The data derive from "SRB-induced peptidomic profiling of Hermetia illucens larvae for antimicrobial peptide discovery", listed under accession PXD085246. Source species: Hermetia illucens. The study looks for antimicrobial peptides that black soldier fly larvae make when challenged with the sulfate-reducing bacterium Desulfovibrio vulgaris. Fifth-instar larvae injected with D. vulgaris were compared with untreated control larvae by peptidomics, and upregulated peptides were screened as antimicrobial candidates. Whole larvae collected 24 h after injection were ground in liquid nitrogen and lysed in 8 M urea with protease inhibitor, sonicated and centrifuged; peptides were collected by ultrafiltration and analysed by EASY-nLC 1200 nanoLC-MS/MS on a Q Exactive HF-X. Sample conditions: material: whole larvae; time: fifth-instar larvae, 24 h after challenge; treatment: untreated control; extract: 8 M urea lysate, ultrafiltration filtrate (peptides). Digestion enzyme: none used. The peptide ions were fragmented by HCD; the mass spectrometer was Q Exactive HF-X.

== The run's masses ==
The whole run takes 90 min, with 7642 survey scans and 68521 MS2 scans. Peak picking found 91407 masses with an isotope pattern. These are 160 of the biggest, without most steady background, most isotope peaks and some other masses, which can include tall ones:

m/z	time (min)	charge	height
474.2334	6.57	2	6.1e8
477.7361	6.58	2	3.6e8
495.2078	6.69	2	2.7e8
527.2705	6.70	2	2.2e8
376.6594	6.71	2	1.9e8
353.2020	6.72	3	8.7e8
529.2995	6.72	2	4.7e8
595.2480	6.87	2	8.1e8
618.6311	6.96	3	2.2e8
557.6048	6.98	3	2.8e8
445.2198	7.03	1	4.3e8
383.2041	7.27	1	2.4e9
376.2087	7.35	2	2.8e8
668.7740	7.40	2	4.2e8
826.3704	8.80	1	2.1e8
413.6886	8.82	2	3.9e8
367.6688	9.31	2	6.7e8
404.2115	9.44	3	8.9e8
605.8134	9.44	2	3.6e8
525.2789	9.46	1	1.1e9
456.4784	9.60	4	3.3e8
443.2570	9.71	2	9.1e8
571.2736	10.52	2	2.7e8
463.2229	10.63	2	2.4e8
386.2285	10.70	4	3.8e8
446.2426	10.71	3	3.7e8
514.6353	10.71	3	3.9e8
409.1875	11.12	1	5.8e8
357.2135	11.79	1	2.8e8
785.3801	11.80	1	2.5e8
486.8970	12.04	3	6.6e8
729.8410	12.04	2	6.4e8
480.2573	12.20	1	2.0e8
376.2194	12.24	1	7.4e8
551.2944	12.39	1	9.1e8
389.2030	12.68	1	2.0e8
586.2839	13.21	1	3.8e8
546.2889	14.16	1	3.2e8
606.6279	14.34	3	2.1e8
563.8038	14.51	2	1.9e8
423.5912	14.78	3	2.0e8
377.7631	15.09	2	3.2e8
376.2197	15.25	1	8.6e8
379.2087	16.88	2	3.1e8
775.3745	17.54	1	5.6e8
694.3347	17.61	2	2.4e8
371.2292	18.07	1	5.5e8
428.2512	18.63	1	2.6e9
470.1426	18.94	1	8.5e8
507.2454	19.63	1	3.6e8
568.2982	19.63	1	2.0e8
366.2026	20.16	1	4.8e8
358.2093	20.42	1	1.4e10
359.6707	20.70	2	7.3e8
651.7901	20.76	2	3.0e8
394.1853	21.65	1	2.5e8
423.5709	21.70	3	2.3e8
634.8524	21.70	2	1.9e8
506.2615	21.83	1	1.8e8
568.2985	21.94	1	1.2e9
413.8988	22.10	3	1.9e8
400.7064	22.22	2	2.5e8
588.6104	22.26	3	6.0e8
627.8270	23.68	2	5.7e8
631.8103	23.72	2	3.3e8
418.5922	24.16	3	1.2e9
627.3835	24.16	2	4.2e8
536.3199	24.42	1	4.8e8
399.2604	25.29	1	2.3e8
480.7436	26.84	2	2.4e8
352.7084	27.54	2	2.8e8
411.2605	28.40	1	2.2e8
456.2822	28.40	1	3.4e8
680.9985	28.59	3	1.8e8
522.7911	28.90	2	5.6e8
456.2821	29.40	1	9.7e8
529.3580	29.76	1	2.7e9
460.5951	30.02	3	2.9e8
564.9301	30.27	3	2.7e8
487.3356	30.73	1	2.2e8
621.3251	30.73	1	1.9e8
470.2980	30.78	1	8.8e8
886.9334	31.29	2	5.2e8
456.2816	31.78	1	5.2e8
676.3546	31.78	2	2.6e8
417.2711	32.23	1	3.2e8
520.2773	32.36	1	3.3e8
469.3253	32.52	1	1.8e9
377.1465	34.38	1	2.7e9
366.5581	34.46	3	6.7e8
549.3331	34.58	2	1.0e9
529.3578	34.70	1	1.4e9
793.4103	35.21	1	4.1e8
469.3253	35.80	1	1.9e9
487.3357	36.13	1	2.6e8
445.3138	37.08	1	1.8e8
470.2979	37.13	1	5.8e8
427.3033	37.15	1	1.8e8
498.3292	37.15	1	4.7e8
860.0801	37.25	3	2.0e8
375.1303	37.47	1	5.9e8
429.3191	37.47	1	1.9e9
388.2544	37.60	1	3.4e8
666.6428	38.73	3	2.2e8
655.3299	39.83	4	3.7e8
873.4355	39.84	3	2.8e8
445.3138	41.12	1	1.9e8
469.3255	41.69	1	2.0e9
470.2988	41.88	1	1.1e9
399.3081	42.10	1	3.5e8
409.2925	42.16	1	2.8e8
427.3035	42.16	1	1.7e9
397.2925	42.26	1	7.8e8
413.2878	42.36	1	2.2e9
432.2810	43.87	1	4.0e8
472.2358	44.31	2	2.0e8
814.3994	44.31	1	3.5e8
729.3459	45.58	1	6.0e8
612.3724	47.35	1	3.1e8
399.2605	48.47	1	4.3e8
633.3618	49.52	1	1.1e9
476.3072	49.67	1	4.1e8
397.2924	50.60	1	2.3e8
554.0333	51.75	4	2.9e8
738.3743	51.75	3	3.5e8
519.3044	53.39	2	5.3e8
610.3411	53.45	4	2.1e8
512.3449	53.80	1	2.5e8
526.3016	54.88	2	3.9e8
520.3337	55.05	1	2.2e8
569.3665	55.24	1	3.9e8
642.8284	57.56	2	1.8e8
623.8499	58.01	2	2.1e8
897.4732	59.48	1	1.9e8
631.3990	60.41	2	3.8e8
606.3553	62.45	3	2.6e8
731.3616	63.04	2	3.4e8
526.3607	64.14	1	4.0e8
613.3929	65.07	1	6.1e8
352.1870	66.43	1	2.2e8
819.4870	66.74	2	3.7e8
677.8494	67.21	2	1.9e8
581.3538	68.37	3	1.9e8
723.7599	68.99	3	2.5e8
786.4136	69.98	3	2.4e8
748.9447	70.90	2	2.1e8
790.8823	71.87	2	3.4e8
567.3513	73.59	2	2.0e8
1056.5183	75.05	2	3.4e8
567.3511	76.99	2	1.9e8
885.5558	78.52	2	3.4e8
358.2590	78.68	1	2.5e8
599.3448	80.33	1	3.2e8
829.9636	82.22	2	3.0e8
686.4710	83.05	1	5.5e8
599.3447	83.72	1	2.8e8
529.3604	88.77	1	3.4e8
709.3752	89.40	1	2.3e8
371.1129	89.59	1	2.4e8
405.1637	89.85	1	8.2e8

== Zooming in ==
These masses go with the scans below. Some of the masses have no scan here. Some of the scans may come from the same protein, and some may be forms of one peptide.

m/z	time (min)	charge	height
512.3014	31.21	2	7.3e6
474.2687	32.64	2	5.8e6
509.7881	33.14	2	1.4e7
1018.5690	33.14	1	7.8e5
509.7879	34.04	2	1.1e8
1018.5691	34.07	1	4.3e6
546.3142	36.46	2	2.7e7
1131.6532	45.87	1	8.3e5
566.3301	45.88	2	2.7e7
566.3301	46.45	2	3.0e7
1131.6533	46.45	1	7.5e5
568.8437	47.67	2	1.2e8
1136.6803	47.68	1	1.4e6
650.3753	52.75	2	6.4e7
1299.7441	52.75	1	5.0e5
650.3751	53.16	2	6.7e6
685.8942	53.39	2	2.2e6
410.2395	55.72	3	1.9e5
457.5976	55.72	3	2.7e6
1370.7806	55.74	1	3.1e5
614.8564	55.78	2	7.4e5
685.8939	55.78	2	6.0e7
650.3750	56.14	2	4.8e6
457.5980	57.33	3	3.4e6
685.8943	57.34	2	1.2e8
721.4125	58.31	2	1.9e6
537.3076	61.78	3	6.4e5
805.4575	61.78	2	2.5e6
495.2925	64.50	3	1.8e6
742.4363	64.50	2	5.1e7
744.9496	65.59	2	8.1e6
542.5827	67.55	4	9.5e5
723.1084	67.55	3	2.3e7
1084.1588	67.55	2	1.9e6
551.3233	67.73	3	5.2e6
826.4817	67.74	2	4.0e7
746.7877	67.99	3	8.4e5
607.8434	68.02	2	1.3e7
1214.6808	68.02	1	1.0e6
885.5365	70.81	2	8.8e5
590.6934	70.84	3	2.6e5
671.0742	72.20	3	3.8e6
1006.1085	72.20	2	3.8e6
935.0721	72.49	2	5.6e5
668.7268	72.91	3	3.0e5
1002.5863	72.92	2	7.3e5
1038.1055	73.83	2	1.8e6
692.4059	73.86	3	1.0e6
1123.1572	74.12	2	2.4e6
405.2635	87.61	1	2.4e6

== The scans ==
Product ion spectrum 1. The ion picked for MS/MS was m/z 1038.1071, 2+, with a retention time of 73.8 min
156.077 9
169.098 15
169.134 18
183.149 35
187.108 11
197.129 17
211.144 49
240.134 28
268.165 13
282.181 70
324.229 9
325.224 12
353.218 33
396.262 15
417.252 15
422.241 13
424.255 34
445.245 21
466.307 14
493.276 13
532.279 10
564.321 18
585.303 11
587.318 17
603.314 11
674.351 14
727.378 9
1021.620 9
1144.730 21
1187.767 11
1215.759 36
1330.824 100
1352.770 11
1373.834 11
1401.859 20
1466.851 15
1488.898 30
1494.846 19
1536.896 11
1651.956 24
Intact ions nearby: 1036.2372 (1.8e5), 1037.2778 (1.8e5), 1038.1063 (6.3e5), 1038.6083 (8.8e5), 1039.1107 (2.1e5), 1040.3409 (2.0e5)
Interpreted peaks:
y_2 +AP	187.108
y_11	1021.620
y_14 +PVL	1330.824
y_15 +A	1401.859
y_16 +S	1488.898
y_17 +Y	1651.956
b_3 +AAP	240.134
b_4 +L	353.218
b_5 +A	424.255
b_6 +Y	587.318
b_7 +S	674.351
b_14	1352.770
b_16 +AA	1494.846
y_2-H2O	169.098
b_8-H2O	727.378
a_4	325.224
a_5	396.262
a_16	1466.851
int PV-CO	169.134
int PL-CO	183.149
int PV	197.129
int PL	211.144
int APV	268.165
int APL	282.181
int PLL	324.229
int PLAY	445.245
int PLLAA	466.307
int PLAYS	532.279
int PLAYSA	603.314
Putative peptide: AAPLAYSAPVLAARAAPLLAAP
Estimated confidence: 90%

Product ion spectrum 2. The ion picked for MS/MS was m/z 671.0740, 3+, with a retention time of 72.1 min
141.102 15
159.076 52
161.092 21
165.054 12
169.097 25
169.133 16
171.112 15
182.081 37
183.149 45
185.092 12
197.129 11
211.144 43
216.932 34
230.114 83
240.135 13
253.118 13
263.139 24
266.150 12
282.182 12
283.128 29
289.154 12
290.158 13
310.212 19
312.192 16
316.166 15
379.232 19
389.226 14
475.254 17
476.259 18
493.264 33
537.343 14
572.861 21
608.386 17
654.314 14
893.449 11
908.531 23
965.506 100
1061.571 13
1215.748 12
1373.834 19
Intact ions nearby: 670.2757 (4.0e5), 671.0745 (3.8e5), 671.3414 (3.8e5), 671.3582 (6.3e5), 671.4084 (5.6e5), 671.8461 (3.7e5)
Interpreted peaks:
y_2 +AA	161.092
b_2 +SA	159.076
b_10	908.531
b_15	1373.834
Putative peptide: SAPVLAARAAPLLAAPAPIVAA
Estimated confidence: 60%

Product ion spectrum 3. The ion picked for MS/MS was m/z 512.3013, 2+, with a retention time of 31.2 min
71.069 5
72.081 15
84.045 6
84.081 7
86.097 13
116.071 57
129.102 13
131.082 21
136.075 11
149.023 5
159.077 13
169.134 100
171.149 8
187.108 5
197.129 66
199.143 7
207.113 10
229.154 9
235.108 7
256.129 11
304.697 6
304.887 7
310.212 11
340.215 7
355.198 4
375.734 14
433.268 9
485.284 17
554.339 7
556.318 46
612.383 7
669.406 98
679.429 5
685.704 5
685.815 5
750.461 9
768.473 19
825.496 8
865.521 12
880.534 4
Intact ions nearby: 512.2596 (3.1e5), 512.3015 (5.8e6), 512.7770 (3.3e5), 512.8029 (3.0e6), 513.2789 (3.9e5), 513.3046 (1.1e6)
Interpreted peaks:
y_1 +P	116.071
y_2 +A	187.108
y_5 +ARA	485.284
y_6 +A	556.318
y_7 +L	669.406
y_8 +V	768.473
y_9 +P	865.521
y_9++	433.268
b_2 +SA	159.077
b_3 +P	256.129
b_4 +V	355.198
a_2	131.082
int PV-CO	169.134
int PV	197.129
int PVL	310.212
Imm-V	72.081
Imm-L/I	86.097
Putative peptide: SAPVLAARAAP
Estimated confidence: 99%

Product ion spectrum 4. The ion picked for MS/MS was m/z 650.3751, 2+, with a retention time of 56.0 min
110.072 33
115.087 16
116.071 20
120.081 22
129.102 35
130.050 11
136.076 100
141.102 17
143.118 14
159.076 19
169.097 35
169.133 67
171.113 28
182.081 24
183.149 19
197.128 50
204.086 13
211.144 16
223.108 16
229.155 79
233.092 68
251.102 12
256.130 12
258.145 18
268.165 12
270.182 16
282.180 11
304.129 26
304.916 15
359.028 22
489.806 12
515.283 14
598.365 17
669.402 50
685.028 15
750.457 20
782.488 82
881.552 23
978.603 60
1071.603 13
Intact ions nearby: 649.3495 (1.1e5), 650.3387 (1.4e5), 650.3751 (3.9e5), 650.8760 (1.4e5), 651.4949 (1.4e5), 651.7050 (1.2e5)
Interpreted peaks:
y_2 +PL	229.155
y_6	598.365
y_7 +A	669.402
y_8 +L	782.488
y_9 +V	881.552
y_10 +P	978.603
y_10++	489.806
b_2 +YS	251.102
b_11	1071.603
y_2-H2O	211.144
y_3-H2O	282.180
b_2-H2O	233.092
b_3-H2O	304.129
a_2	223.108
int AP-CO	141.102
int SA	159.076
int AP	169.097
int PV-CO	169.133
int PV	197.128
int SAP	256.130
int APV	268.165
Imm-Y	136.076
Putative peptide: YSAPVLAARAAPL
Estimated confidence: 99%

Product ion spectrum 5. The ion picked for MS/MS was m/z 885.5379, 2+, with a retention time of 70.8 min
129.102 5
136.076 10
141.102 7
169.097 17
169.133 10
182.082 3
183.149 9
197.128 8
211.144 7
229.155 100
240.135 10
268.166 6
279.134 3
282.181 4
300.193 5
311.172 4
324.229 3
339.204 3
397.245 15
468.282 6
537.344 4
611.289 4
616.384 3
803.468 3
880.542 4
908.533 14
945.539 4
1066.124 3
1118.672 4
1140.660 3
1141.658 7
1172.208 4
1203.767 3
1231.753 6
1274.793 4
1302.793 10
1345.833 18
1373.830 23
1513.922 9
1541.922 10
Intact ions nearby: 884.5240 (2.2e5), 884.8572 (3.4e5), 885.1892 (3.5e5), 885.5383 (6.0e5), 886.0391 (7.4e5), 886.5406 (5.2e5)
Interpreted peaks:
y_2 +PI	229.155
y_3 +A	300.193
y_4 +P	397.245
b_5	468.282
b_10	908.533
b_12 +PL	1118.672
b_13 +L	1231.753
b_13++	616.384
b_14 +A	1302.793
b_15 +A	1373.830
b_17 +PA	1541.922
y_2-H2O	211.144
y_3-H2O	282.181
a_10	880.542
a_13	1203.767
a_14	1274.793
a_15	1345.833
a_17	1513.922
int AP-CO	141.102
int AP	169.097
int PV-CO	169.133
int PV	197.128
int AAP	240.135
int APV	268.166
int AAPA	311.172
int PLL	324.229
Putative peptide: SAPVLAARAAPLLAAPAPI
Estimated confidence: 90%

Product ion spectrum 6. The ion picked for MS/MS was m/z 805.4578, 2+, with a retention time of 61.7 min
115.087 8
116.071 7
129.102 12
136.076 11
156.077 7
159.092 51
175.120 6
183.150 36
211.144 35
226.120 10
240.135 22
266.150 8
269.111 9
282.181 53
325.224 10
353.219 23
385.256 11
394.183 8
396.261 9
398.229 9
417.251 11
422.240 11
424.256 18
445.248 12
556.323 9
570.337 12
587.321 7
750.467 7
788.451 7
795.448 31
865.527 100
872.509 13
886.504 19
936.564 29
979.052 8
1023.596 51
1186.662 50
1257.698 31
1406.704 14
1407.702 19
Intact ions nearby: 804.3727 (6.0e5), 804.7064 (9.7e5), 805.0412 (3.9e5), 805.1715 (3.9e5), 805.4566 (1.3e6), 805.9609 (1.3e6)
Against scan 1, the neutral mass is about 465.30 Da lighter. Recurring here: that scan's b_3, b_4, b_5 and b_6. Shifted by that mass: that scan's y_11 to 556.323 (y_6 here), y_14 to 865.527 (y_9 here), y_15 to 936.564 (y_10 here), y_16 to 1023.596 (y_11 here), y_17 to 1186.662 (y_12 here).
Interpreted peaks:
y_1 +P	116.071
y_6	556.323
y_9 +PVL	865.527
y_10 +A	936.564
y_11 +S	1023.596
y_12 +Y	1186.662
y_13 +A	1257.698
b_3 +AAP	240.135
b_4 +L	353.219
b_5 +A	424.256
b_6 +Y	587.321
a_2	115.087
a_4	325.224
a_5	396.261
int PL-CO	183.150
int PL	211.144
int APL	282.181
int PLAY	445.248
Imm-Y	136.076
Putative peptide: AAPLAYSAPVLAARAAP
Estimated confidence: 99%

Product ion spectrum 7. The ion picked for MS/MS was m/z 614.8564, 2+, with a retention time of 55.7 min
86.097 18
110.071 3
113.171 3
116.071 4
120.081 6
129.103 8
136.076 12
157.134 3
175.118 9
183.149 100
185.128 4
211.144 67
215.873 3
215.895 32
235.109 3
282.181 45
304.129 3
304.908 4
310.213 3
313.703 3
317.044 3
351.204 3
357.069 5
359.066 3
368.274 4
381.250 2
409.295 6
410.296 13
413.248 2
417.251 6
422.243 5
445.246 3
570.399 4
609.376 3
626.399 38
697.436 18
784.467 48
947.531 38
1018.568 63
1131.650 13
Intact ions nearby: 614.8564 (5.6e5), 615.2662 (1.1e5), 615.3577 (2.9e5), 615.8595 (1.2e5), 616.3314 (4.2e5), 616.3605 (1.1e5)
Interpreted peaks:
y_1 +R	175.118
y_6	626.399
y_6++	313.703
y_7 +A	697.436
y_8 +S	784.467
y_9 +Y	947.531
y_10 +A	1018.568
y_11 +L	1131.650
b_2 +PL	211.144
b_3 +A	282.181
b_4 +Y	445.246
y_4-NH3	413.248
y_6-NH3	609.376
a_2	183.149
a_4	417.251
int LA-CO	157.134
int LA	185.128
int AY	235.109
int PVL	310.213
int APVL	381.250
Imm-L/I	86.097
Imm-Y	136.076
Putative peptide: PLAYSAPVLAAR
Estimated confidence: 99%

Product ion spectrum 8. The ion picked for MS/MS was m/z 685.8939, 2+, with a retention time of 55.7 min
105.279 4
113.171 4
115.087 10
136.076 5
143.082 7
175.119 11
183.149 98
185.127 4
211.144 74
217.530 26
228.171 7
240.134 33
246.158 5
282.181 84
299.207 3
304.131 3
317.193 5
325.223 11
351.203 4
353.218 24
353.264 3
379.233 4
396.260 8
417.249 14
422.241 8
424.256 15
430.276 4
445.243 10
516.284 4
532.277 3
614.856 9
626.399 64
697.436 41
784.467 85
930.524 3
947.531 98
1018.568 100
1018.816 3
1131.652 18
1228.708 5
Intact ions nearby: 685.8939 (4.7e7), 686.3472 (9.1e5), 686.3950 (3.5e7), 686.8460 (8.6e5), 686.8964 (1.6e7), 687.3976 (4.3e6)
Compared with scan 7, this peptide measures about 142.08 Da heavier. The peaks in common include that scan's y_1, y_6, y_7, y_8, y_9, y_10 and y_11. Shifted by that mass: that scan's b_2 to 353.218 (b_4 here), b_3 to 424.256 (b_5 here).
Interpreted peaks:
y_1 +R	175.119
y_2 +A	246.158
y_3 +A	317.193
y_4 +L	430.276
y_6 +PV	626.399
y_7 +A	697.436
y_8 +S	784.467
y_9 +Y	947.531
y_10 +A	1018.568
y_11 +L	1131.652
y_12 +P	1228.708
y_12++	614.856
b_2 +AA	143.082
b_3 +P	240.134
b_4 +L	353.218
b_5 +A	424.256
a_2	115.087
a_4	325.223
a_5	396.260
int PL-CO	183.149
int LA	185.127
int PL	211.144
int APL	282.181
int PLAY	445.243
int PLAYS	532.277
Imm-Y	136.076
Putative peptide: AAPLAYSAPVLAAR
Estimated confidence: 99%

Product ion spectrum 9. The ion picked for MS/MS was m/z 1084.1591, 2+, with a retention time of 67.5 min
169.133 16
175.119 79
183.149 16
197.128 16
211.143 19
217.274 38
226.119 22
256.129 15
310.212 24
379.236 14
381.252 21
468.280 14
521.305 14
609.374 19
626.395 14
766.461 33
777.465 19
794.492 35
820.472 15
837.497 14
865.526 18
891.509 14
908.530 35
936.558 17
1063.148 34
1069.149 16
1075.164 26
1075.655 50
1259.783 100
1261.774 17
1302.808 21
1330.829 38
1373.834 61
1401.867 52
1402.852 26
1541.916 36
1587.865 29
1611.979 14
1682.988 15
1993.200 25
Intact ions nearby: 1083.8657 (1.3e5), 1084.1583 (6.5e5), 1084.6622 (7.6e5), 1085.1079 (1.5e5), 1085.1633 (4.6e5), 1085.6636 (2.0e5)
Compared with scan 5, the neutral mass is about 397.24 Da heavier. The peaks in common include that scan's b_5, b_10, b_14, b_15 and b_17. Shifted by that mass: that scan's y_2 to 626.395 (y_6 here), y_4 to 794.492 (y_8 here).
Interpreted peaks:
y_1 +R	175.119
y_6	626.395
y_8 +PA	794.492
y_9 +A	865.526
y_10 +A	936.558
y_13 +PLL	1259.783
y_14 +A	1330.829
y_15 +A	1401.867
b_3 +SAP	256.129
b_5 +VL	468.280
b_8 +AAR	766.461
b_9 +A	837.497
b_10 +A	908.530
b_14	1302.808
b_15 +A	1373.834
b_17 +PA	1541.916
b_22	1993.200
y_6-NH3	609.374
y_8-NH3	777.465
y_17-NH3	1611.979
y_18-NH3	1682.988
b_6-H2O	521.305
b_9-NH3	820.472
b_10-NH3	891.509
precursor-H2O++	1075.164
precursor-NH3++	1075.655
int PV-CO	169.133
int PL-CO	183.149
int PV	197.128
int PL	211.143
int PVL	310.212
int PAPI	379.236
int APVL	381.252
Putative peptide: SAPVLAARAAPLLAAPAPIVAAR
Estimated confidence: 90%

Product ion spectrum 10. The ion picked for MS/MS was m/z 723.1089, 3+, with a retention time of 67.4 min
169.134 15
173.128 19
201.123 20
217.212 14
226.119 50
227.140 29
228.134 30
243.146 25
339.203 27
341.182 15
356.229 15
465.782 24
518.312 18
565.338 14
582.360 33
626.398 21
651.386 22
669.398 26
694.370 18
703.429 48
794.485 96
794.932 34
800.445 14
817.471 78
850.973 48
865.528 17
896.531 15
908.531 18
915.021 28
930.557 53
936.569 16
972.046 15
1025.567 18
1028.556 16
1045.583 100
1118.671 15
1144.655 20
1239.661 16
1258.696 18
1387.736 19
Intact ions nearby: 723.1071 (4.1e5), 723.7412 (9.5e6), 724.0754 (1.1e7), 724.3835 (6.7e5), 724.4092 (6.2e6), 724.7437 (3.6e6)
The same neutral mass as scan 9, at another charge and at about the same time. Shared peaks include that scan's b_10, y_6, y_8, y_9 and y_10.
Interpreted peaks:
y_6	626.398
y_8 +PA	794.485
y_9 +A	865.528
y_10 +A	936.569
b_10	908.531
b_12 +PL	1118.671
a_3	228.134
Putative peptide: SAPVLAARAAPLLAAPAPIVAAR
Estimated confidence: 90%

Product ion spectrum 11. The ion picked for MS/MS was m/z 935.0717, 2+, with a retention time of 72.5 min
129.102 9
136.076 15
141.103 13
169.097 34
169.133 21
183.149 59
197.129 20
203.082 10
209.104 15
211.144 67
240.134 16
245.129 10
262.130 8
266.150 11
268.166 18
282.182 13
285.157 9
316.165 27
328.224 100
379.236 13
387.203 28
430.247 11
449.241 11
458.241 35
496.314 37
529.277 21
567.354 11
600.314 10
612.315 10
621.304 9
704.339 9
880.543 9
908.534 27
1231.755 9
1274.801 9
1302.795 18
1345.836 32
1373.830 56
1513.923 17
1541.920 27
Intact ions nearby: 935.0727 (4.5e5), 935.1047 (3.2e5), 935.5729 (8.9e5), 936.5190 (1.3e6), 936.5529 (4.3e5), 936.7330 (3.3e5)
Relative to scan 5, the neutral mass is about 99.07 Da heavier. The peaks in common include scan 5's b_10, b_13, b_14, b_15 and b_17. Shifted by that mass: scan 5's y_2 to 328.224 (y_3 here), y_4 to 496.314 (y_5 here).
Interpreted peaks:
y_3 +PIV	328.224
y_5 +PA	496.314
y_6 +A	567.354
b_10	908.534
b_13 +PLL	1231.755
b_14 +A	1302.795
b_15 +A	1373.830
b_17 +PA	1541.920
a_10	880.543
a_14	1274.801
a_15	1345.836
a_17	1513.923
int AAP	240.134
int PAP	266.150
int APV	268.166
int APL	282.182
int PAPI	379.236
Putative peptide: SAPVLAARAAPLLAAPAPIV
Estimated confidence: 90%

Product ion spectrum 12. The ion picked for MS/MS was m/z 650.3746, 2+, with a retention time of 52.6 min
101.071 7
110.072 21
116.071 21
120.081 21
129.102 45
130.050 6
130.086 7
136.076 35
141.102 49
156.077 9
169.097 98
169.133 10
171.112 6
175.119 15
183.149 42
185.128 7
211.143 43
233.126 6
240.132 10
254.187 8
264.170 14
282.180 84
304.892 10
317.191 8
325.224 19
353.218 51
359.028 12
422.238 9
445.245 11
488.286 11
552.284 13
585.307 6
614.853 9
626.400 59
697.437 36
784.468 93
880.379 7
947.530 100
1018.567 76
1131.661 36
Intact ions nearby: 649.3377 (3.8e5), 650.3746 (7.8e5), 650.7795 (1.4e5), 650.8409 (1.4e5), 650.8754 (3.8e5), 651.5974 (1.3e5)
Compared with scan 7, the neutral mass is about 71.04 Da heavier. Recurring here: that scan's y_1, y_6, y_7, y_8, y_9, y_10 and y_11. Moved by the same mass: that scan's b_2 to 282.180 (b_3 here), b_3 to 353.218 (b_4 here).
Interpreted peaks:
y_1 +R	175.119
y_3 +AA	317.191
y_6 +PVL	626.400
y_7 +A	697.437
y_8 +S	784.468
y_9 +Y	947.530
y_10 +A	1018.567
y_11 +L	1131.661
y_12++ +P	614.853
b_2 +AP	169.097
b_3 +L	282.180
b_4 +A	353.218
b_3-H2O	264.170
b_6-H2O	585.307
a_2	141.102
a_3	254.187
a_4	325.224
int PL-CO	183.149
int LA	185.128
int PL	211.143
int PLAY	445.245
Imm-Y	136.076
Putative peptide: APLAYSAPVLAAR
Estimated confidence: 99%

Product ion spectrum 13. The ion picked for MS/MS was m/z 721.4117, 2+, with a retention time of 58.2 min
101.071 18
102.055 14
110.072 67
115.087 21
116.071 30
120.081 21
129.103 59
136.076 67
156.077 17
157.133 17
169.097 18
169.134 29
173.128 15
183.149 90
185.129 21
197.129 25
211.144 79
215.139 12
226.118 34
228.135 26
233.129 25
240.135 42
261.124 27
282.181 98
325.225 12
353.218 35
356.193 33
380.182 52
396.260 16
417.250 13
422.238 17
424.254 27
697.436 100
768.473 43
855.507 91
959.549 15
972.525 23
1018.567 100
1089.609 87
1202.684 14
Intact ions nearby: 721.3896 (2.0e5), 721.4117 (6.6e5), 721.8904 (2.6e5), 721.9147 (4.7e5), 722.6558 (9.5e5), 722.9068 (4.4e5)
Relative to scan 8, the neutral mass is about 71.04 Da heavier. Recurring here: scan 8's b_3, b_4 and b_5. Moved by the same mass: that scan's y_6 to 697.436 (y_7 here), y_7 to 768.473 (y_8 here), y_8 to 855.507 (y_9 here), y_9 to 1018.567 (y_10 here), y_10 to 1089.609 (y_11 here).
Interpreted peaks:
y_7	697.436
y_8 +A	768.473
y_9 +S	855.507
y_10 +Y	1018.567
y_11 +A	1089.609
y_12 +L	1202.684
b_3 +AAP	240.135
b_4 +L	353.218
b_5 +A	424.254
a_2	115.087
a_4	325.225
a_5	396.260
int LA-CO	157.133
int AP	169.097
int PV-CO	169.134
int PL-CO	183.149
int LA	185.129
int PV	197.129
int PL	211.144
int APL	282.181
Imm-Y	136.076
Putative peptide: AAPLAYSAPVLAARA
Estimated confidence: 90%

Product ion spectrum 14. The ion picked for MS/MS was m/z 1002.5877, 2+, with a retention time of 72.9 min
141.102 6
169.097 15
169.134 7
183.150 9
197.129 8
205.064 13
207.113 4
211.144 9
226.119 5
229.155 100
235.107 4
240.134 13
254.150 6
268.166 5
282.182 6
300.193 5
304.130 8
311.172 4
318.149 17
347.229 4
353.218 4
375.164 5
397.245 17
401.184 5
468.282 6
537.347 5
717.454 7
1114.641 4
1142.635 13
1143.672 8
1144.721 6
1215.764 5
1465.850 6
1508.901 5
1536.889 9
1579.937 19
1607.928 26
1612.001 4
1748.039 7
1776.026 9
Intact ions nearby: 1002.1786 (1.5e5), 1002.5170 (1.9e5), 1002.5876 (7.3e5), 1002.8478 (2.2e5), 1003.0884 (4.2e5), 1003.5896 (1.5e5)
Relative to scan 5, this peptide measures about 234.10 Da heavier. Shared peaks include scan 5's y_2, y_3 and y_4. Moved by the same mass: that scan's b_10 to 1142.635 (b_12 here), b_13 to 1465.850 (b_15 here), b_14 to 1536.889 (b_16 here), b_15 to 1607.928 (b_17 here), b_17 to 1776.026 (b_19 here).
Interpreted peaks:
y_2 +PI	229.155
y_3 +A	300.193
y_4 +P	397.245
y_5 +A	468.282
y_17	1612.001
b_2 +AY	235.107
b_12	1142.635
b_15 +PLL	1465.850
b_16 +A	1536.889
b_17 +A	1607.928
b_19 +PA	1776.026
y_2-H2O	211.144
y_3-H2O	282.182
b_3-H2O	304.130
b_4-H2O	375.164
a_2	207.113
a_12	1114.641
a_16	1508.901
a_17	1579.937
int AP-CO	141.102
int AP	169.097
int PV-CO	169.134
int PV	197.129
int AAP	240.134
int APV	268.166
int AAPA	311.172
int AAPL	353.218
Putative peptide: AYSAPVLAARAAPLLAAPAPI
Estimated confidence: 90%

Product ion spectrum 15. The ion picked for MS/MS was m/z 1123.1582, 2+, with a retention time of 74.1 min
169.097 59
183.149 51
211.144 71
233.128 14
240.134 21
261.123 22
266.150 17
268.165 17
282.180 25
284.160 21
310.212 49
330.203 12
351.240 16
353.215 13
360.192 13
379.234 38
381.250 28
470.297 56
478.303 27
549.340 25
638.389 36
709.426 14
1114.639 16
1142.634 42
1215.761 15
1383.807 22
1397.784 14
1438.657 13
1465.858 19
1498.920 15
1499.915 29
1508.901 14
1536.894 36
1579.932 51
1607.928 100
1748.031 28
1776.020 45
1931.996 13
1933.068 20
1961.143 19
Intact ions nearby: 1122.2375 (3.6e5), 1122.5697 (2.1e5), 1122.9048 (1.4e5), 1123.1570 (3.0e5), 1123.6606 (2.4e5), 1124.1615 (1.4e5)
Against scan 14, this peptide measures about 241.14 Da heavier. Shared peaks include scan 14's b_12, b_15, b_16, b_17 and b_19. Moved by the same mass: that scan's y_2 to 470.297 (y_5 here), y_4 to 638.389 (y_7 here), y_5 to 709.426 (y_8 here).
Interpreted peaks:
y_5	470.297
y_7 +PA	638.389
y_8 +A	709.426
b_12	1142.634
b_15 +PLL	1465.858
b_16 +A	1536.894
b_17 +A	1607.928
b_19 +PA	1776.020
a_16	1508.901
a_17	1579.932
a_19	1748.031
precursor-NH3++	1114.639
int AAP	240.134
int PAP	266.150
int APV	268.165
int APL	282.180
int PVL	310.212
int PAPI	379.234
int APVL	381.250
int PAPIV	478.303
int PAPIVA	549.340
Putative peptide: AYSAPVLAARAAPLLAAPAPIVAA
Estimated confidence: 60%

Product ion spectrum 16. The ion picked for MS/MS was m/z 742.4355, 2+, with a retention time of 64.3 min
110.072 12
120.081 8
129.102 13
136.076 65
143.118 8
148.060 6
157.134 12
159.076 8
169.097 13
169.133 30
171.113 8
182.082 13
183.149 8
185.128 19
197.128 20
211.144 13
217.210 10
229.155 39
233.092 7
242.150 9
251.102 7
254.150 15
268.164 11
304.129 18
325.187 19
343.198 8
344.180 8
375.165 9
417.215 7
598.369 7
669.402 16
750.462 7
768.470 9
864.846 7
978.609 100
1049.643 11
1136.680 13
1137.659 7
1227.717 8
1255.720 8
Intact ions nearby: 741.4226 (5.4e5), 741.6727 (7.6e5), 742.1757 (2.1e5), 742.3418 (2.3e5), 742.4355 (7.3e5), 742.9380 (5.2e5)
Against scan 4, the neutral mass is about 184.12 Da heavier. Shared peaks include scan 4's y_2, y_6, y_7 and y_10. Shifted by that mass: that scan's b_11 to 1255.720 (b_13 here).
Interpreted peaks:
y_2 +PL	229.155
y_6	598.369
y_7 +A	669.402
y_10 +PVL	978.609
y_11 +A	1049.643
y_12 +S	1136.680
b_2 +LA	185.128
b_13	1255.720
y_2-H2O	211.144
b_4-H2O	417.215
a_2	157.134
a_13	1227.717
int SA	159.076
int AP	169.097
int PV-CO	169.133
int PV	197.128
int YS-H2O	233.092
int YS	251.102
int APV	268.164
Imm-Y	136.076
Putative peptide: LAYSAPVLAARAAPL
Estimated confidence: 98%

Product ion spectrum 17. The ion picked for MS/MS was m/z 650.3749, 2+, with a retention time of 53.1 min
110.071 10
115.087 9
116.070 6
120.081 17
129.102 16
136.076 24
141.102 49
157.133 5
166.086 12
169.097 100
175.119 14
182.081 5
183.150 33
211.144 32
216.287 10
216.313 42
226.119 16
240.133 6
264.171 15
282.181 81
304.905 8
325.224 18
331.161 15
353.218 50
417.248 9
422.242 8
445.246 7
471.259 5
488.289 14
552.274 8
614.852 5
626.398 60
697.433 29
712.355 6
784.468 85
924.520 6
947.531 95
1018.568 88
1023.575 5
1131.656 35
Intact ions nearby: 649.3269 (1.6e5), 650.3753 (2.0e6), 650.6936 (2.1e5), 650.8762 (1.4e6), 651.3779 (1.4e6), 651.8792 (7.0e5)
The same precursor as scan 12. Recurring here: that scan's y_1, y_6, y_7, y_8, y_9, y_10, y_11 and y_12++.
Interpreted peaks:
y_1 +R	175.119
y_6	626.398
y_7 +A	697.433
y_8 +S	784.468
y_9 +Y	947.531
y_10 +A	1018.568
y_11 +L	1131.656
y_12++ +P	614.852
b_2 +AP	169.097
b_3 +L	282.181
b_4 +A	353.218
b_3-H2O	264.171
a_2	141.102
a_4	325.224
int PL-CO	183.150
int PL	211.144
int PLAY	445.246
Imm-Y	136.076
Putative peptide: APLAYSAPVLAAR
Estimated confidence: 99%

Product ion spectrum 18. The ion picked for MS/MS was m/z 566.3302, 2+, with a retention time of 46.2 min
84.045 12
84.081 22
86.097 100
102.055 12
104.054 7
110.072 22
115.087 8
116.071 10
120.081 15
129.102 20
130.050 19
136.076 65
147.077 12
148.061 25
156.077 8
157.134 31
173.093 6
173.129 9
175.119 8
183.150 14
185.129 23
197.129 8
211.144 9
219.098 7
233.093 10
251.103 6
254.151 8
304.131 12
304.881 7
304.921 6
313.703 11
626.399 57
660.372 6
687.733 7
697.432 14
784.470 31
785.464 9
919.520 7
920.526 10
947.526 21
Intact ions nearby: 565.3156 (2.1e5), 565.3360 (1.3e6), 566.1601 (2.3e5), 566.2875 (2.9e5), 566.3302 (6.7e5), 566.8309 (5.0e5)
Against scan 7, this peptide measures about 97.05 Da lighter. Shared peaks include scan 7's y_1, y_6, y_6++, y_7, y_8 and y_9. Shifted by that mass: that scan's b_3 to 185.129 (b_2 here).
Interpreted peaks:
y_1 +R	175.119
y_6	626.399
y_6++	313.703
y_7 +A	697.432
y_8 +S	784.470
y_9 +Y	947.526
b_2 +LA	185.129
a_2	157.134
int PV	197.129
int YS-H2O	233.093
int YS	251.103
Imm-L/I	86.097
Imm-Y	136.076
Putative peptide: LAYSAPVLAAR
Estimated confidence: 99%

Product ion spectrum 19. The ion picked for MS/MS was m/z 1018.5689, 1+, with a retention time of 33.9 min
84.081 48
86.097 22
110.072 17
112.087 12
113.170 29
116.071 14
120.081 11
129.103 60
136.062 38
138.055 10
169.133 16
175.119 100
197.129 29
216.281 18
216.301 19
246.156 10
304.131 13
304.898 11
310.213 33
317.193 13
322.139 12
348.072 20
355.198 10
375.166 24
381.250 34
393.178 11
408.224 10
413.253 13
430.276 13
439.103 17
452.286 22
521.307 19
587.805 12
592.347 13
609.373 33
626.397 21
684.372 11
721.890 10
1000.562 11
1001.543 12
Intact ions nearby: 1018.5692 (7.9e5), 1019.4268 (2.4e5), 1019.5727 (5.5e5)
Relative to scan 12, the neutral mass is about 281.17 Da lighter. The peaks in common include scan 12's y_1, y_3 and y_6.
Interpreted peaks:
y_1 +R	175.119
y_2 +A	246.156
y_3 +A	317.193
y_4 +L	430.276
y_6 +PV	626.397
b_3 +AYS	322.139
b_4 +A	393.178
y_6-NH3	609.373
b_7-H2O	684.372
precursor-H2O	1000.562
precursor-NH3	1001.543
int PVL	310.213
int SAPV	355.198
int APVL	381.250
int PVLAA	452.286
Imm-L/I	86.097
Imm-R-NH3	112.087
Putative peptide: AYSAPVLAAR
Estimated confidence: 99%

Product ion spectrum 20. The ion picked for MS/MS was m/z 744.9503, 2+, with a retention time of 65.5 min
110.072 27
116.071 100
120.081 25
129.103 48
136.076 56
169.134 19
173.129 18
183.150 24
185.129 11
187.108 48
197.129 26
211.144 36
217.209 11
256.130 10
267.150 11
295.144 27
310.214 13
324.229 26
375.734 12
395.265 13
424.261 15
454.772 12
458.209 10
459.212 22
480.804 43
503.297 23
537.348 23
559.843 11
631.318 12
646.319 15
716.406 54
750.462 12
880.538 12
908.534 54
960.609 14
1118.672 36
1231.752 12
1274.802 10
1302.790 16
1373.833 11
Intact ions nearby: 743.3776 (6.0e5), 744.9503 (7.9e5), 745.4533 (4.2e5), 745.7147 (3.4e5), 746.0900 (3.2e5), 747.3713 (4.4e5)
Against scan 5, the neutral mass is about 281.18 Da lighter. Recurring here: scan 5's b_10, b_12, b_13, b_14 and b_15. Moved by the same mass: scan 5's y_4 to 116.071 (y_1 here).
Interpreted peaks:
y_1 +P	116.071
y_2 +A	187.108
b_3 +SAP	256.130
b_10	908.534
b_10++	454.772
b_11++ +P	503.297
b_12 +L	1118.672
b_12++	559.843
b_13 +L	1231.752
b_14 +A	1302.790
b_15 +A	1373.833
a_10	880.538
a_14	1274.802
int PVL	310.214
int PLL	324.229
int APLL	395.265
Putative peptide: SAPVLAARAAPLLAAP
Estimated confidence: 90%

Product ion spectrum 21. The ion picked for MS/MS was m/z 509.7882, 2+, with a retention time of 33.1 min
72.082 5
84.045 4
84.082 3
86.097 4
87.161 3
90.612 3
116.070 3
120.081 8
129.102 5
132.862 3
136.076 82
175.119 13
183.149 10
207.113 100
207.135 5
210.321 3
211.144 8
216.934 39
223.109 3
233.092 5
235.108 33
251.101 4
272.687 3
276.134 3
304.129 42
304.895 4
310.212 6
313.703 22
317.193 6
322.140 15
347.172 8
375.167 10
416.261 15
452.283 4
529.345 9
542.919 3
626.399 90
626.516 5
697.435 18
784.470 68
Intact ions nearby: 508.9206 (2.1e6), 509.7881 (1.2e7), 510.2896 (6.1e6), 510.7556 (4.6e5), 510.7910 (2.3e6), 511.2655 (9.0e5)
Same neutral mass as scan 19, in a different charge state. Recurring here: scan 19's b_3, y_1, y_3 and y_6.
Interpreted peaks:
y_1 +R	175.119
y_3 +AA	317.193
y_5 +VL	529.345
y_6 +P	626.399
y_6++	313.703
y_7 +A	697.435
y_8 +S	784.470
b_2 +AY	235.108
b_3 +S	322.140
b_3-H2O	304.129
b_4-H2O	375.167
a_2	207.113
int YS-CO	223.109
int YS-H2O	233.092
int YS	251.101
int PVL	310.212
Imm-V	72.082
Imm-L/I	86.097
Imm-Y	136.076
Putative peptide: AYSAPVLAAR
Estimated confidence: 98%

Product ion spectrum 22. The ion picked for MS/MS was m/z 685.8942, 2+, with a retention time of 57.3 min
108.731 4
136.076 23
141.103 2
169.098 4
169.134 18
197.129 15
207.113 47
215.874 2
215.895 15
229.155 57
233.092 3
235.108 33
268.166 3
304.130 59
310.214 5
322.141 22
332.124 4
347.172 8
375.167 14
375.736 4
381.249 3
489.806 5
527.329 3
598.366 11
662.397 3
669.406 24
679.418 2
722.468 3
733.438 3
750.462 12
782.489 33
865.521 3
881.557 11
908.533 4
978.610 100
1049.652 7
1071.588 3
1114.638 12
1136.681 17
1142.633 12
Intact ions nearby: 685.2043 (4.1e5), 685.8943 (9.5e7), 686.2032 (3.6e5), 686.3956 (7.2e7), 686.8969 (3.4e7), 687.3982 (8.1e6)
Against scan 4, this peptide measures about 71.04 Da heavier. Recurring here: scan 4's y_2, y_6, y_7, y_8, y_9, y_10 and y_10++. Shifted by that mass: that scan's b_2 to 322.141 (b_3 here), b_11 to 1142.633 (b_12 here).
Interpreted peaks:
y_2 +PL	229.155
y_5 +RAA	527.329
y_6 +A	598.366
y_7 +A	669.406
y_8 +L	782.489
y_9 +V	881.557
y_10 +P	978.610
y_10++	489.806
y_11 +A	1049.652
y_12 +S	1136.681
b_2 +AY	235.108
b_3 +S	322.141
b_11	1071.588
b_12 +A	1142.633
b_3-H2O	304.130
b_4-H2O	375.167
a_2	207.113
a_12	1114.638
int AP-CO	141.103
int AP	169.098
int PV-CO	169.134
int PV	197.129
int APV	268.166
int PVL	310.214
int APVL	381.249
Imm-Y	136.076
Putative peptide: AYSAPVLAARAAPL
Estimated confidence: 99%

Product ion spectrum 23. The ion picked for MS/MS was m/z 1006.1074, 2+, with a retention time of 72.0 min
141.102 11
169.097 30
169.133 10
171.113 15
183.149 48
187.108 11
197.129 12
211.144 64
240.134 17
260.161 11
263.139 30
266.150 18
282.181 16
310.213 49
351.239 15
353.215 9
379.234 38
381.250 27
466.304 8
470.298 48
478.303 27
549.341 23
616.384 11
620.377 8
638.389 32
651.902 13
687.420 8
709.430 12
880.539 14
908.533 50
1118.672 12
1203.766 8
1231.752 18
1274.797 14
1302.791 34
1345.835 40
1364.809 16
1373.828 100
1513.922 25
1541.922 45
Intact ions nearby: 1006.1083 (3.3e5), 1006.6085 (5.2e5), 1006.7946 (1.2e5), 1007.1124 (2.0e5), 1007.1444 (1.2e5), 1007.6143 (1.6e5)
Against scan 11, the neutral mass is about 142.07 Da heavier. Recurring here: that scan's b_10, b_13, b_14, b_15 and b_17. Moved by the same mass: scan 11's y_3 to 470.298 (y_5 here), y_5 to 638.389 (y_7 here), y_6 to 709.430 (y_8 here).
Interpreted peaks:
y_3 +VAA	260.161
y_5 +PI	470.298
y_7 +PA	638.389
y_8 +A	709.430
b_10	908.533
b_12 +PL	1118.672
b_13 +L	1231.752
b_13++	616.384
b_14 +A	1302.791
b_14++	651.902
b_15 +A	1373.828
b_15++	687.420
b_17 +PA	1541.922
a_10	880.539
a_13	1203.766
a_14	1274.797
a_15	1345.835
a_17	1513.922
int AAP	240.134
int PAP	266.150
int APL	282.181
int PVL	310.213
int PAPI	379.234
int APVL	381.250
int PLLAA	466.304
int PAPIV	478.303
int PAPIVA	549.341
Putative peptide: SAPVLAARAAPLLAAPAPIVAA
Estimated confidence: 90%

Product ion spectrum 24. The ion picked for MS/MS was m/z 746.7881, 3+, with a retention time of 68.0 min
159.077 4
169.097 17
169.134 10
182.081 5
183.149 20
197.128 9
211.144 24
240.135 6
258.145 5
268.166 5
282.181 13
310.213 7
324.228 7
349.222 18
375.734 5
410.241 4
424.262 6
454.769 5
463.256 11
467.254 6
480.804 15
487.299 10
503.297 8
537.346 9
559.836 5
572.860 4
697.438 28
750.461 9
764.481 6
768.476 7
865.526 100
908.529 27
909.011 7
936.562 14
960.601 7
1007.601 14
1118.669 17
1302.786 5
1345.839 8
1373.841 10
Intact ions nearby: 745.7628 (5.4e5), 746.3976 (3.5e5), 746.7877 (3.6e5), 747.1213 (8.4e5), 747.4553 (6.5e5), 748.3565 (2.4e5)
Compared with scan 10, the neutral mass is about 71.04 Da heavier. The peaks in common include that scan's b_10 and b_12. Moved by the same mass: that scan's y_6 to 697.438 (y_7 here), y_8 to 865.526 (y_9 here), y_9 to 936.562 (y_10 here), y_10 to 1007.601 (y_11 here).
Interpreted peaks:
y_5	487.299
y_7 +PI	697.438
y_7++	349.222
y_8 +A	768.476
y_9 +P	865.526
y_10 +A	936.562
y_11 +A	1007.601
b_2 +SA	159.077
b_10	908.529
b_10++	454.769
b_11++ +P	503.297
b_12 +L	1118.669
b_12++	559.836
b_14 +LA	1302.786
int AP	169.097
int PV-CO	169.134
int PL-CO	183.149
int PV	197.128
int PL	211.144
int AAP	240.135
int APV	268.166
int APL	282.181
int PVL	310.213
int PLL	324.228
Putative peptide: SAPVLAARAAPLLAAPAPIVAARA
Estimated confidence: 90%

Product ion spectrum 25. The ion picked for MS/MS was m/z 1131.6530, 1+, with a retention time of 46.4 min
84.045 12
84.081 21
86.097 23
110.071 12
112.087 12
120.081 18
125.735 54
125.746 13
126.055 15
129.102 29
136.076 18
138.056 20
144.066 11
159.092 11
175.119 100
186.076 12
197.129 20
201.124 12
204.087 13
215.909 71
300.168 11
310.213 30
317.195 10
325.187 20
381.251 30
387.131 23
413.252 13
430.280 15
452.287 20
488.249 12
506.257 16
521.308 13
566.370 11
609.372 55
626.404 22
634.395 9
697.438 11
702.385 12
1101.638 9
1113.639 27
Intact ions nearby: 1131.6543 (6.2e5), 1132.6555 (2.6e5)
The same neutral mass as scan 18, at another charge and at about the same time. Recurring here: scan 18's y_1, y_6 and y_7.
Interpreted peaks:
y_1 +R	175.119
y_3 +AA	317.195
y_4 +L	430.280
y_6 +PV	626.404
y_7 +A	697.438
b_7	702.385
y_6-NH3	609.372
b_5-H2O	488.249
precursor-H2O	1113.639
int PVL	310.213
int APVL	381.251
int PVLAA	452.287
Imm-L/I	86.097
Imm-R-NH3	112.087
Imm-Y	136.076
Putative peptide: LAYSAPVLAAR
Estimated confidence: 99%

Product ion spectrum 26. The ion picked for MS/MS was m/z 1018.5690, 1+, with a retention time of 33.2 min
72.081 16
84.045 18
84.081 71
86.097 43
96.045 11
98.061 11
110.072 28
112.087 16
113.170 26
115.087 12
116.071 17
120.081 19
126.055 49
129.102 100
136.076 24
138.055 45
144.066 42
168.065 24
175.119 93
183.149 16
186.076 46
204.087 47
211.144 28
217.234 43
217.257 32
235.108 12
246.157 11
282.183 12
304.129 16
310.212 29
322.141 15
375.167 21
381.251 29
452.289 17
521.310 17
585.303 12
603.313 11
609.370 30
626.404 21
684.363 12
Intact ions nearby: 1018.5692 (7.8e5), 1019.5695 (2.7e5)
The same precursor as scan 19. The peaks in common include scan 19's b_3, y_1, y_2 and y_6.
Interpreted peaks:
y_1 +R	175.119
y_2 +A	246.157
y_6	626.404
b_2 +AY	235.108
b_3 +S	322.141
y_6-NH3	609.370
int PVL	310.212
int APVL	381.251
int PVLAA	452.289
Imm-V	72.081
Imm-L/I	86.097
Imm-R-NH3	112.087
Imm-Y	136.076
Putative peptide: AYSAPVLAAR
Estimated confidence: 95%

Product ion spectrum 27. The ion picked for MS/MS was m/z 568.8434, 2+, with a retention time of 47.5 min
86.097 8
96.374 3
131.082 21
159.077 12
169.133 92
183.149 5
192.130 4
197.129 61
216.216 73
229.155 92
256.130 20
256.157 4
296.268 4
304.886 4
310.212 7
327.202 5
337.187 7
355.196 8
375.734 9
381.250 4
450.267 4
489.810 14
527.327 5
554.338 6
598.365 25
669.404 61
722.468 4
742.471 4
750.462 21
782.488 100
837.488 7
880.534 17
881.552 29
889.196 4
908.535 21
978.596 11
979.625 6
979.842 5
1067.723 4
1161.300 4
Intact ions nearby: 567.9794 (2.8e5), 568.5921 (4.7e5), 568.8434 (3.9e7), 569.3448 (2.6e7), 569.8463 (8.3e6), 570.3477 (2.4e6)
Compared with scan 3, this peptide measures about 113.08 Da heavier. Shared peaks include that scan's b_2, b_3 and b_4. Moved by the same mass: that scan's y_1 to 229.155 (y_2 here), y_5 to 598.365 (y_6 here), y_6 to 669.404 (y_7 here), y_7 to 782.488 (y_8 here), y_8 to 881.552 (y_9 here).
Interpreted peaks:
y_2 +PL	229.155
y_5 +RAA	527.327
y_6 +A	598.365
y_7 +A	669.404
y_8 +L	782.488
y_9 +V	881.552
y_10 +P	978.596
y_10++	489.810
b_2 +SA	159.077
b_3 +P	256.130
b_4 +V	355.196
b_9	837.488
b_10 +A	908.535
b_4-H2O	337.187
b_5-H2O	450.267
a_2	131.082
a_4	327.202
a_10	880.534
int PV-CO	169.133
int PV	197.129
int PVL	310.212
int APVL	381.250
Imm-L/I	86.097
Putative peptide: SAPVLAARAAPL
Estimated confidence: 99%

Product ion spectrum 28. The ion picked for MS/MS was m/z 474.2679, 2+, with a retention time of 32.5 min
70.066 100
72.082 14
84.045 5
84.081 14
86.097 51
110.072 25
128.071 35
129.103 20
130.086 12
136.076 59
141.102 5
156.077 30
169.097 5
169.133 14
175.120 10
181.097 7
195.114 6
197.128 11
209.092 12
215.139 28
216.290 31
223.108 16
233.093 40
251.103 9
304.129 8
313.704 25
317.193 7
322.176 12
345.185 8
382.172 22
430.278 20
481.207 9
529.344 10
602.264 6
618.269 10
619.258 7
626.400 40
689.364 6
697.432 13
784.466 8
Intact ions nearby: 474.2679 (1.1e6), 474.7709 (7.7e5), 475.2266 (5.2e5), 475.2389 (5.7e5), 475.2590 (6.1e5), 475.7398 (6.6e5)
Relative to scan 19, this peptide measures about 71.04 Da lighter. Shared peaks include scan 19's y_1, y_3, y_4 and y_6. Moved by the same mass: that scan's b_3 to 251.103 (b_2 here).
Interpreted peaks:
y_1 +R	175.120
y_3 +AA	317.193
y_4 +L	430.278
y_5 +V	529.344
y_6 +P	626.400
y_6++	313.704
y_7 +A	697.432
y_8 +S	784.466
b_2 +YS	251.103
b_2-H2O	233.093
b_3-H2O	304.129
a_2	223.108
int AP-CO	141.102
int AP	169.097
int PV-CO	169.133
int PV	197.128
Imm-P	70.066
Imm-V	72.082
Imm-L/I	86.097
Imm-Y	136.076
Putative peptide: YSAPVLAAR
Estimated confidence: 99%

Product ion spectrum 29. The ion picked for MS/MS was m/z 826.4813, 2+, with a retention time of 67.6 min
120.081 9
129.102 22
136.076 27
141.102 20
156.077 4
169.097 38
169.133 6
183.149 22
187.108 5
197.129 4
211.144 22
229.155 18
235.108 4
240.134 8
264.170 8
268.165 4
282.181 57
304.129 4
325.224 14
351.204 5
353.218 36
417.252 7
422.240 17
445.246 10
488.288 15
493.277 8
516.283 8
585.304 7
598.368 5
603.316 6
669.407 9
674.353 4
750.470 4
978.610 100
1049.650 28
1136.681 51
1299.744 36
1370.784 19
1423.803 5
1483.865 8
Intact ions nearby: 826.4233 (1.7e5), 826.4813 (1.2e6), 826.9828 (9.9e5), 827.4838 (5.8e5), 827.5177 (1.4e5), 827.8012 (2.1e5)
Relative to scan 16, this peptide measures about 168.09 Da heavier. The peaks in common include that scan's y_2, y_6, y_7, y_10, y_11 and y_12. Shifted by that mass: that scan's b_2 to 353.218 (b_4 here), b_13 to 1423.803 (b_15 here).
Interpreted peaks:
y_2 +PL	229.155
y_6	598.368
y_7 +A	669.407
y_10 +PVL	978.610
y_11 +A	1049.650
y_12 +S	1136.681
y_13 +Y	1299.744
y_14 +A	1370.784
y_15 +L	1483.865
b_2 +AP	169.097
b_3 +L	282.181
b_4 +A	353.218
b_5 +Y	516.283
b_6 +S	603.316
b_7 +A	674.353
b_15	1423.803
y_2-H2O	211.144
b_3-H2O	264.170
b_6-H2O	585.304
a_2	141.102
a_4	325.224
a_5	488.288
int PV-CO	169.133
int PV	197.129
int AY	235.108
int AAP	240.134
int APV	268.165
int PLAY	445.246
Imm-Y	136.076
Putative peptide: APLAYSAPVLAARAAPL
Estimated confidence: 99%

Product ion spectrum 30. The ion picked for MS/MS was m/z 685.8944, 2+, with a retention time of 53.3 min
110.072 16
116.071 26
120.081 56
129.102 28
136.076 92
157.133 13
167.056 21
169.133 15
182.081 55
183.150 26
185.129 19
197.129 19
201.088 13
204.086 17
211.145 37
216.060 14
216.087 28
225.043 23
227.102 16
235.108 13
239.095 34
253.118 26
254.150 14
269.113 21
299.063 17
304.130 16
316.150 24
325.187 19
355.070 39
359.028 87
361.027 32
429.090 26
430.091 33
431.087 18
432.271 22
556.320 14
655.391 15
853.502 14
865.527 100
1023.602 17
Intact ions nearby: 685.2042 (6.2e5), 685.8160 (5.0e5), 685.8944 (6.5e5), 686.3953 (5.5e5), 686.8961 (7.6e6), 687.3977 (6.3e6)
Compared with scan 16, this peptide measures about 113.08 Da lighter. Shared peaks include that scan's b_2. Moved by the same mass: that scan's y_2 to 116.071 (y_1 here), y_7 to 556.320 (y_6 here), y_10 to 865.527 (y_9 here), y_12 to 1023.602 (y_11 here).
Interpreted peaks:
y_1 +P	116.071
y_6	556.320
y_9 +PVL	865.527
y_11 +SA	1023.602
b_2 +LA	185.129
a_2	157.133
Imm-Y	136.076
Putative peptide: LAYSAPVLAARAAP
Estimated confidence: 90%

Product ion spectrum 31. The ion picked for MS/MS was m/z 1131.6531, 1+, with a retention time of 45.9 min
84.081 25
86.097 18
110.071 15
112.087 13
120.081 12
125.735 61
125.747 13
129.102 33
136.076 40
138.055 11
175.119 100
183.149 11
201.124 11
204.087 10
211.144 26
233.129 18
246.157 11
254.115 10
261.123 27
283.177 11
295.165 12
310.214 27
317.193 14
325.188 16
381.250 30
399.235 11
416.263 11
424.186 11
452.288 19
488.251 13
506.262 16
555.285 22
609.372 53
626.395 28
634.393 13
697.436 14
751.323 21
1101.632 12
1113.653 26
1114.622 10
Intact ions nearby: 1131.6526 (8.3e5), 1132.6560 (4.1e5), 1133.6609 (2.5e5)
The same neutral mass as scan 18, in a different charge state and at about the same time. Shared peaks include scan 18's y_1, y_6 and y_7.
Interpreted peaks:
y_1 +R	175.119
y_2 +A	246.157
y_3 +A	317.193
y_6 +PVL	626.395
y_7 +A	697.436
b_5	506.262
y_6-NH3	609.372
b_5-H2O	488.251
precursor-H2O	1113.653
precursor-NH3	1114.622
int PVL	310.214
int APVL	381.250
int PVLAA	452.288
Imm-L/I	86.097
Imm-R-NH3	112.087
Imm-Y	136.076
Putative peptide: LAYSAPVLAAR
Estimated confidence: 95%

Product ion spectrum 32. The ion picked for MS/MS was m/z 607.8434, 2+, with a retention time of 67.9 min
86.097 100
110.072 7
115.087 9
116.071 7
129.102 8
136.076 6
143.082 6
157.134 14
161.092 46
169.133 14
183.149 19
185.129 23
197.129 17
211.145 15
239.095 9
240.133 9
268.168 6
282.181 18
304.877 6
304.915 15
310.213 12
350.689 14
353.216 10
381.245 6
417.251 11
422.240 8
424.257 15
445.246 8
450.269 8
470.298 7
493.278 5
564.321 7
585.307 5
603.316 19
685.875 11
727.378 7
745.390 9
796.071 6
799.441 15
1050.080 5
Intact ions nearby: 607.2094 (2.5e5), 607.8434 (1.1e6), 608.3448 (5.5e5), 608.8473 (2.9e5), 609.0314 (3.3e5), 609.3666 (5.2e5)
Compared with scan 8, the neutral mass is about 156.10 Da lighter. Shared peaks include scan 8's b_2, b_3, b_4 and b_5. Shifted by that mass: scan 8's y_3 to 161.092 (y_2 here), y_6 to 470.298 (y_5 here).
Interpreted peaks:
y_2 +AA	161.092
y_5 +PVL	470.298
b_2 +AA	143.082
b_3 +P	240.133
b_4 +L	353.216
b_5 +A	424.257
b_8 +YSA	745.390
b_8-H2O	727.378
a_2	115.087
int LA-CO	157.134
int PV-CO	169.133
int PL-CO	183.149
int LA	185.129
int PV	197.129
int PL	211.145
int APV	268.168
int APL	282.181
int PVL	310.213
int PLAY	445.246
int PLAYSA	603.316
Imm-L/I	86.097
Imm-Y	136.076
Putative peptide: AAPLAYSAPVLAA
Estimated confidence: 95%

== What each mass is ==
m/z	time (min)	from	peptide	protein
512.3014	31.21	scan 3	SAPVLAARAAP	Larval cuticle protein A2B (A0A7R8YT67)
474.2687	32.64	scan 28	YSAPVLAAR	Larval cuticle protein A2B (A0A7R8YT67)
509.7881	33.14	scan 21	AYSAPVLAAR	Larval cuticle protein A2B (A0A7R8YT67)
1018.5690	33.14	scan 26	AYSAPVLAAR	Larval cuticle protein A2B (A0A7R8YT67)
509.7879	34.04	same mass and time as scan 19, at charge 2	AYSAPVLAAR	Larval cuticle protein A2B (A0A7R8YT67)
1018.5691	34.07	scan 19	AYSAPVLAAR	Larval cuticle protein A2B (A0A7R8YT67)
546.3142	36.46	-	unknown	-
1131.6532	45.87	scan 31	LAYSAPVLAAR	Larval cuticle protein A2B (A0A7R8YT67)
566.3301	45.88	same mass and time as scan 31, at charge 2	LAYSAPVLAAR	Larval cuticle protein A2B (A0A7R8YT67)
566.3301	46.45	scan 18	LAYSAPVLAAR	Larval cuticle protein A2B (A0A7R8YT67)
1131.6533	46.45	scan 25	LAYSAPVLAAR	Larval cuticle protein A2B (A0A7R8YT67)
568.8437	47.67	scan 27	SAPVLAARAAPL	Larval cuticle protein A2B (A0A7R8YT67)
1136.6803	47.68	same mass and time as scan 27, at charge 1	SAPVLAARAAPL	Larval cuticle protein A2B (A0A7R8YT67)
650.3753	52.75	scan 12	APLAYSAPVLAAR	Larval cuticle protein A2B (A0A7R8YT67)
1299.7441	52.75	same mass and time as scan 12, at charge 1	APLAYSAPVLAAR	Larval cuticle protein A2B (A0A7R8YT67)
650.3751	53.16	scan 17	APLAYSAPVLAAR	Larval cuticle protein A2B (A0A7R8YT67)
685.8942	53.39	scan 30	LAYSAPVLAARAAP	Larval cuticle protein A2B (A0A7R8YT67)
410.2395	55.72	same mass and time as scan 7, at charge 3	PLAYSAPVLAAR	Larval cuticle protein A2B (A0A7R8YT67)
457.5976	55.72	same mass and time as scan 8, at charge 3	AAPLAYSAPVLAAR	Larval cuticle protein A2B (A0A7R8YT67)
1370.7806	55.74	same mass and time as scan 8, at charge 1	AAPLAYSAPVLAAR	Larval cuticle protein A2B (A0A7R8YT67)
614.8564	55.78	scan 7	PLAYSAPVLAAR	Larval cuticle protein A2B (A0A7R8YT67)
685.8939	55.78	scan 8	AAPLAYSAPVLAAR	Larval cuticle protein A2B (A0A7R8YT67)
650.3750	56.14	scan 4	YSAPVLAARAAPL	Larval cuticle protein A2B (A0A7R8YT67)
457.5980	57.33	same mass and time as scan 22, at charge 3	AYSAPVLAARAAPL	Larval cuticle protein A2B (A0A7R8YT67)
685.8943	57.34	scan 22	AYSAPVLAARAAPL	Larval cuticle protein A2B (A0A7R8YT67)
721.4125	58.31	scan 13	AAPLAYSAPVLAARA	Larval cuticle protein A2B (A0A7R8YT67)
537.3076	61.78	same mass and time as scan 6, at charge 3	AAPLAYSAPVLAARAAP	Larval cuticle protein A2B (A0A7R8YT67)
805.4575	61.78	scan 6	AAPLAYSAPVLAARAAP	Larval cuticle protein A2B (A0A7R8YT67)
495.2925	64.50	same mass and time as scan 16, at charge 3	LAYSAPVLAARAAPL	Larval cuticle protein A2B (A0A7R8YT67)
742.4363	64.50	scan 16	LAYSAPVLAARAAPL	Larval cuticle protein A2B (A0A7R8YT67)
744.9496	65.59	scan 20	SAPVLAARAAPLLAAP	Larval cuticle protein A2B (A0A7R8YT67)
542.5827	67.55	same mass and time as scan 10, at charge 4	SAPVLAARAAPLLAAPAPIVAAR	Larval cuticle protein A2B (A0A7R8YT67)
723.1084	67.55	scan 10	SAPVLAARAAPLLAAPAPIVAAR	Larval cuticle protein A2B (A0A7R8YT67)
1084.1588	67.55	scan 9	SAPVLAARAAPLLAAPAPIVAAR	Larval cuticle protein A2B (A0A7R8YT67)
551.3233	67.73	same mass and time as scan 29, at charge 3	APLAYSAPVLAARAAPL	Larval cuticle protein A2B (A0A7R8YT67)
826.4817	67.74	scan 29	APLAYSAPVLAARAAPL	Larval cuticle protein A2B (A0A7R8YT67)
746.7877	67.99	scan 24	SAPVLAARAAPLLAAPAPIVAARA	Larval cuticle protein A2B (A0A7R8YT67)
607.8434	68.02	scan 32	AAPLAYSAPVLAA	Larval cuticle protein A2B (A0A7R8YT67)
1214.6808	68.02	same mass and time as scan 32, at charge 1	AAPLAYSAPVLAA	Larval cuticle protein A2B (A0A7R8YT67)
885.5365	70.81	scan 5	SAPVLAARAAPLLAAPAPI	Larval cuticle protein A2B (A0A7R8YT67)
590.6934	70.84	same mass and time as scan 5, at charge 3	SAPVLAARAAPLLAAPAPI	Larval cuticle protein A2B (A0A7R8YT67)
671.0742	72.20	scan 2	SAPVLAARAAPLLAAPAPIVAA (uncertain)	Larval cuticle protein A2B (A0A7R8YT67), if the peptide is right
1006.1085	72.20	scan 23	SAPVLAARAAPLLAAPAPIVAA	Larval cuticle protein A2B (A0A7R8YT67)
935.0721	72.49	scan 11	SAPVLAARAAPLLAAPAPIV	Larval cuticle protein A2B (A0A7R8YT67)
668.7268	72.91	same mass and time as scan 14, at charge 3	AYSAPVLAARAAPLLAAPAPI	Larval cuticle protein A2B (A0A7R8YT67)
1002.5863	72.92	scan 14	AYSAPVLAARAAPLLAAPAPI	Larval cuticle protein A2B (A0A7R8YT67)
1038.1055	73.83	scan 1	AAPLAYSAPVLAARAAPLLAAP	Larval cuticle protein A2B (A0A7R8YT67)
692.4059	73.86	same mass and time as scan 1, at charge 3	AAPLAYSAPVLAARAAPLLAAP	Larval cuticle protein A2B (A0A7R8YT67)
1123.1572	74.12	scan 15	AYSAPVLAARAAPLLAAPAPIVAA (uncertain)	Larval cuticle protein A2B (A0A7R8YT67), if the peptide is right
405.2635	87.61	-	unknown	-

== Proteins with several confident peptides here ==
- Scans 1, 3, 4, 5, 6, 7, 8, 9, 10, 11, 12, 13, 14, 16, 17, 18, 19, 20, 21, 22, 23, 24, 25, 26, 27, 28, 29, 30, 31 and 32: 24 peptides of Larval cuticle protein A2B (HERILL_LOCUS6310, A0A7R8YT67). These scans cover residues 59-88 of its 225 residues. Scans 2 and 15 may belong here too.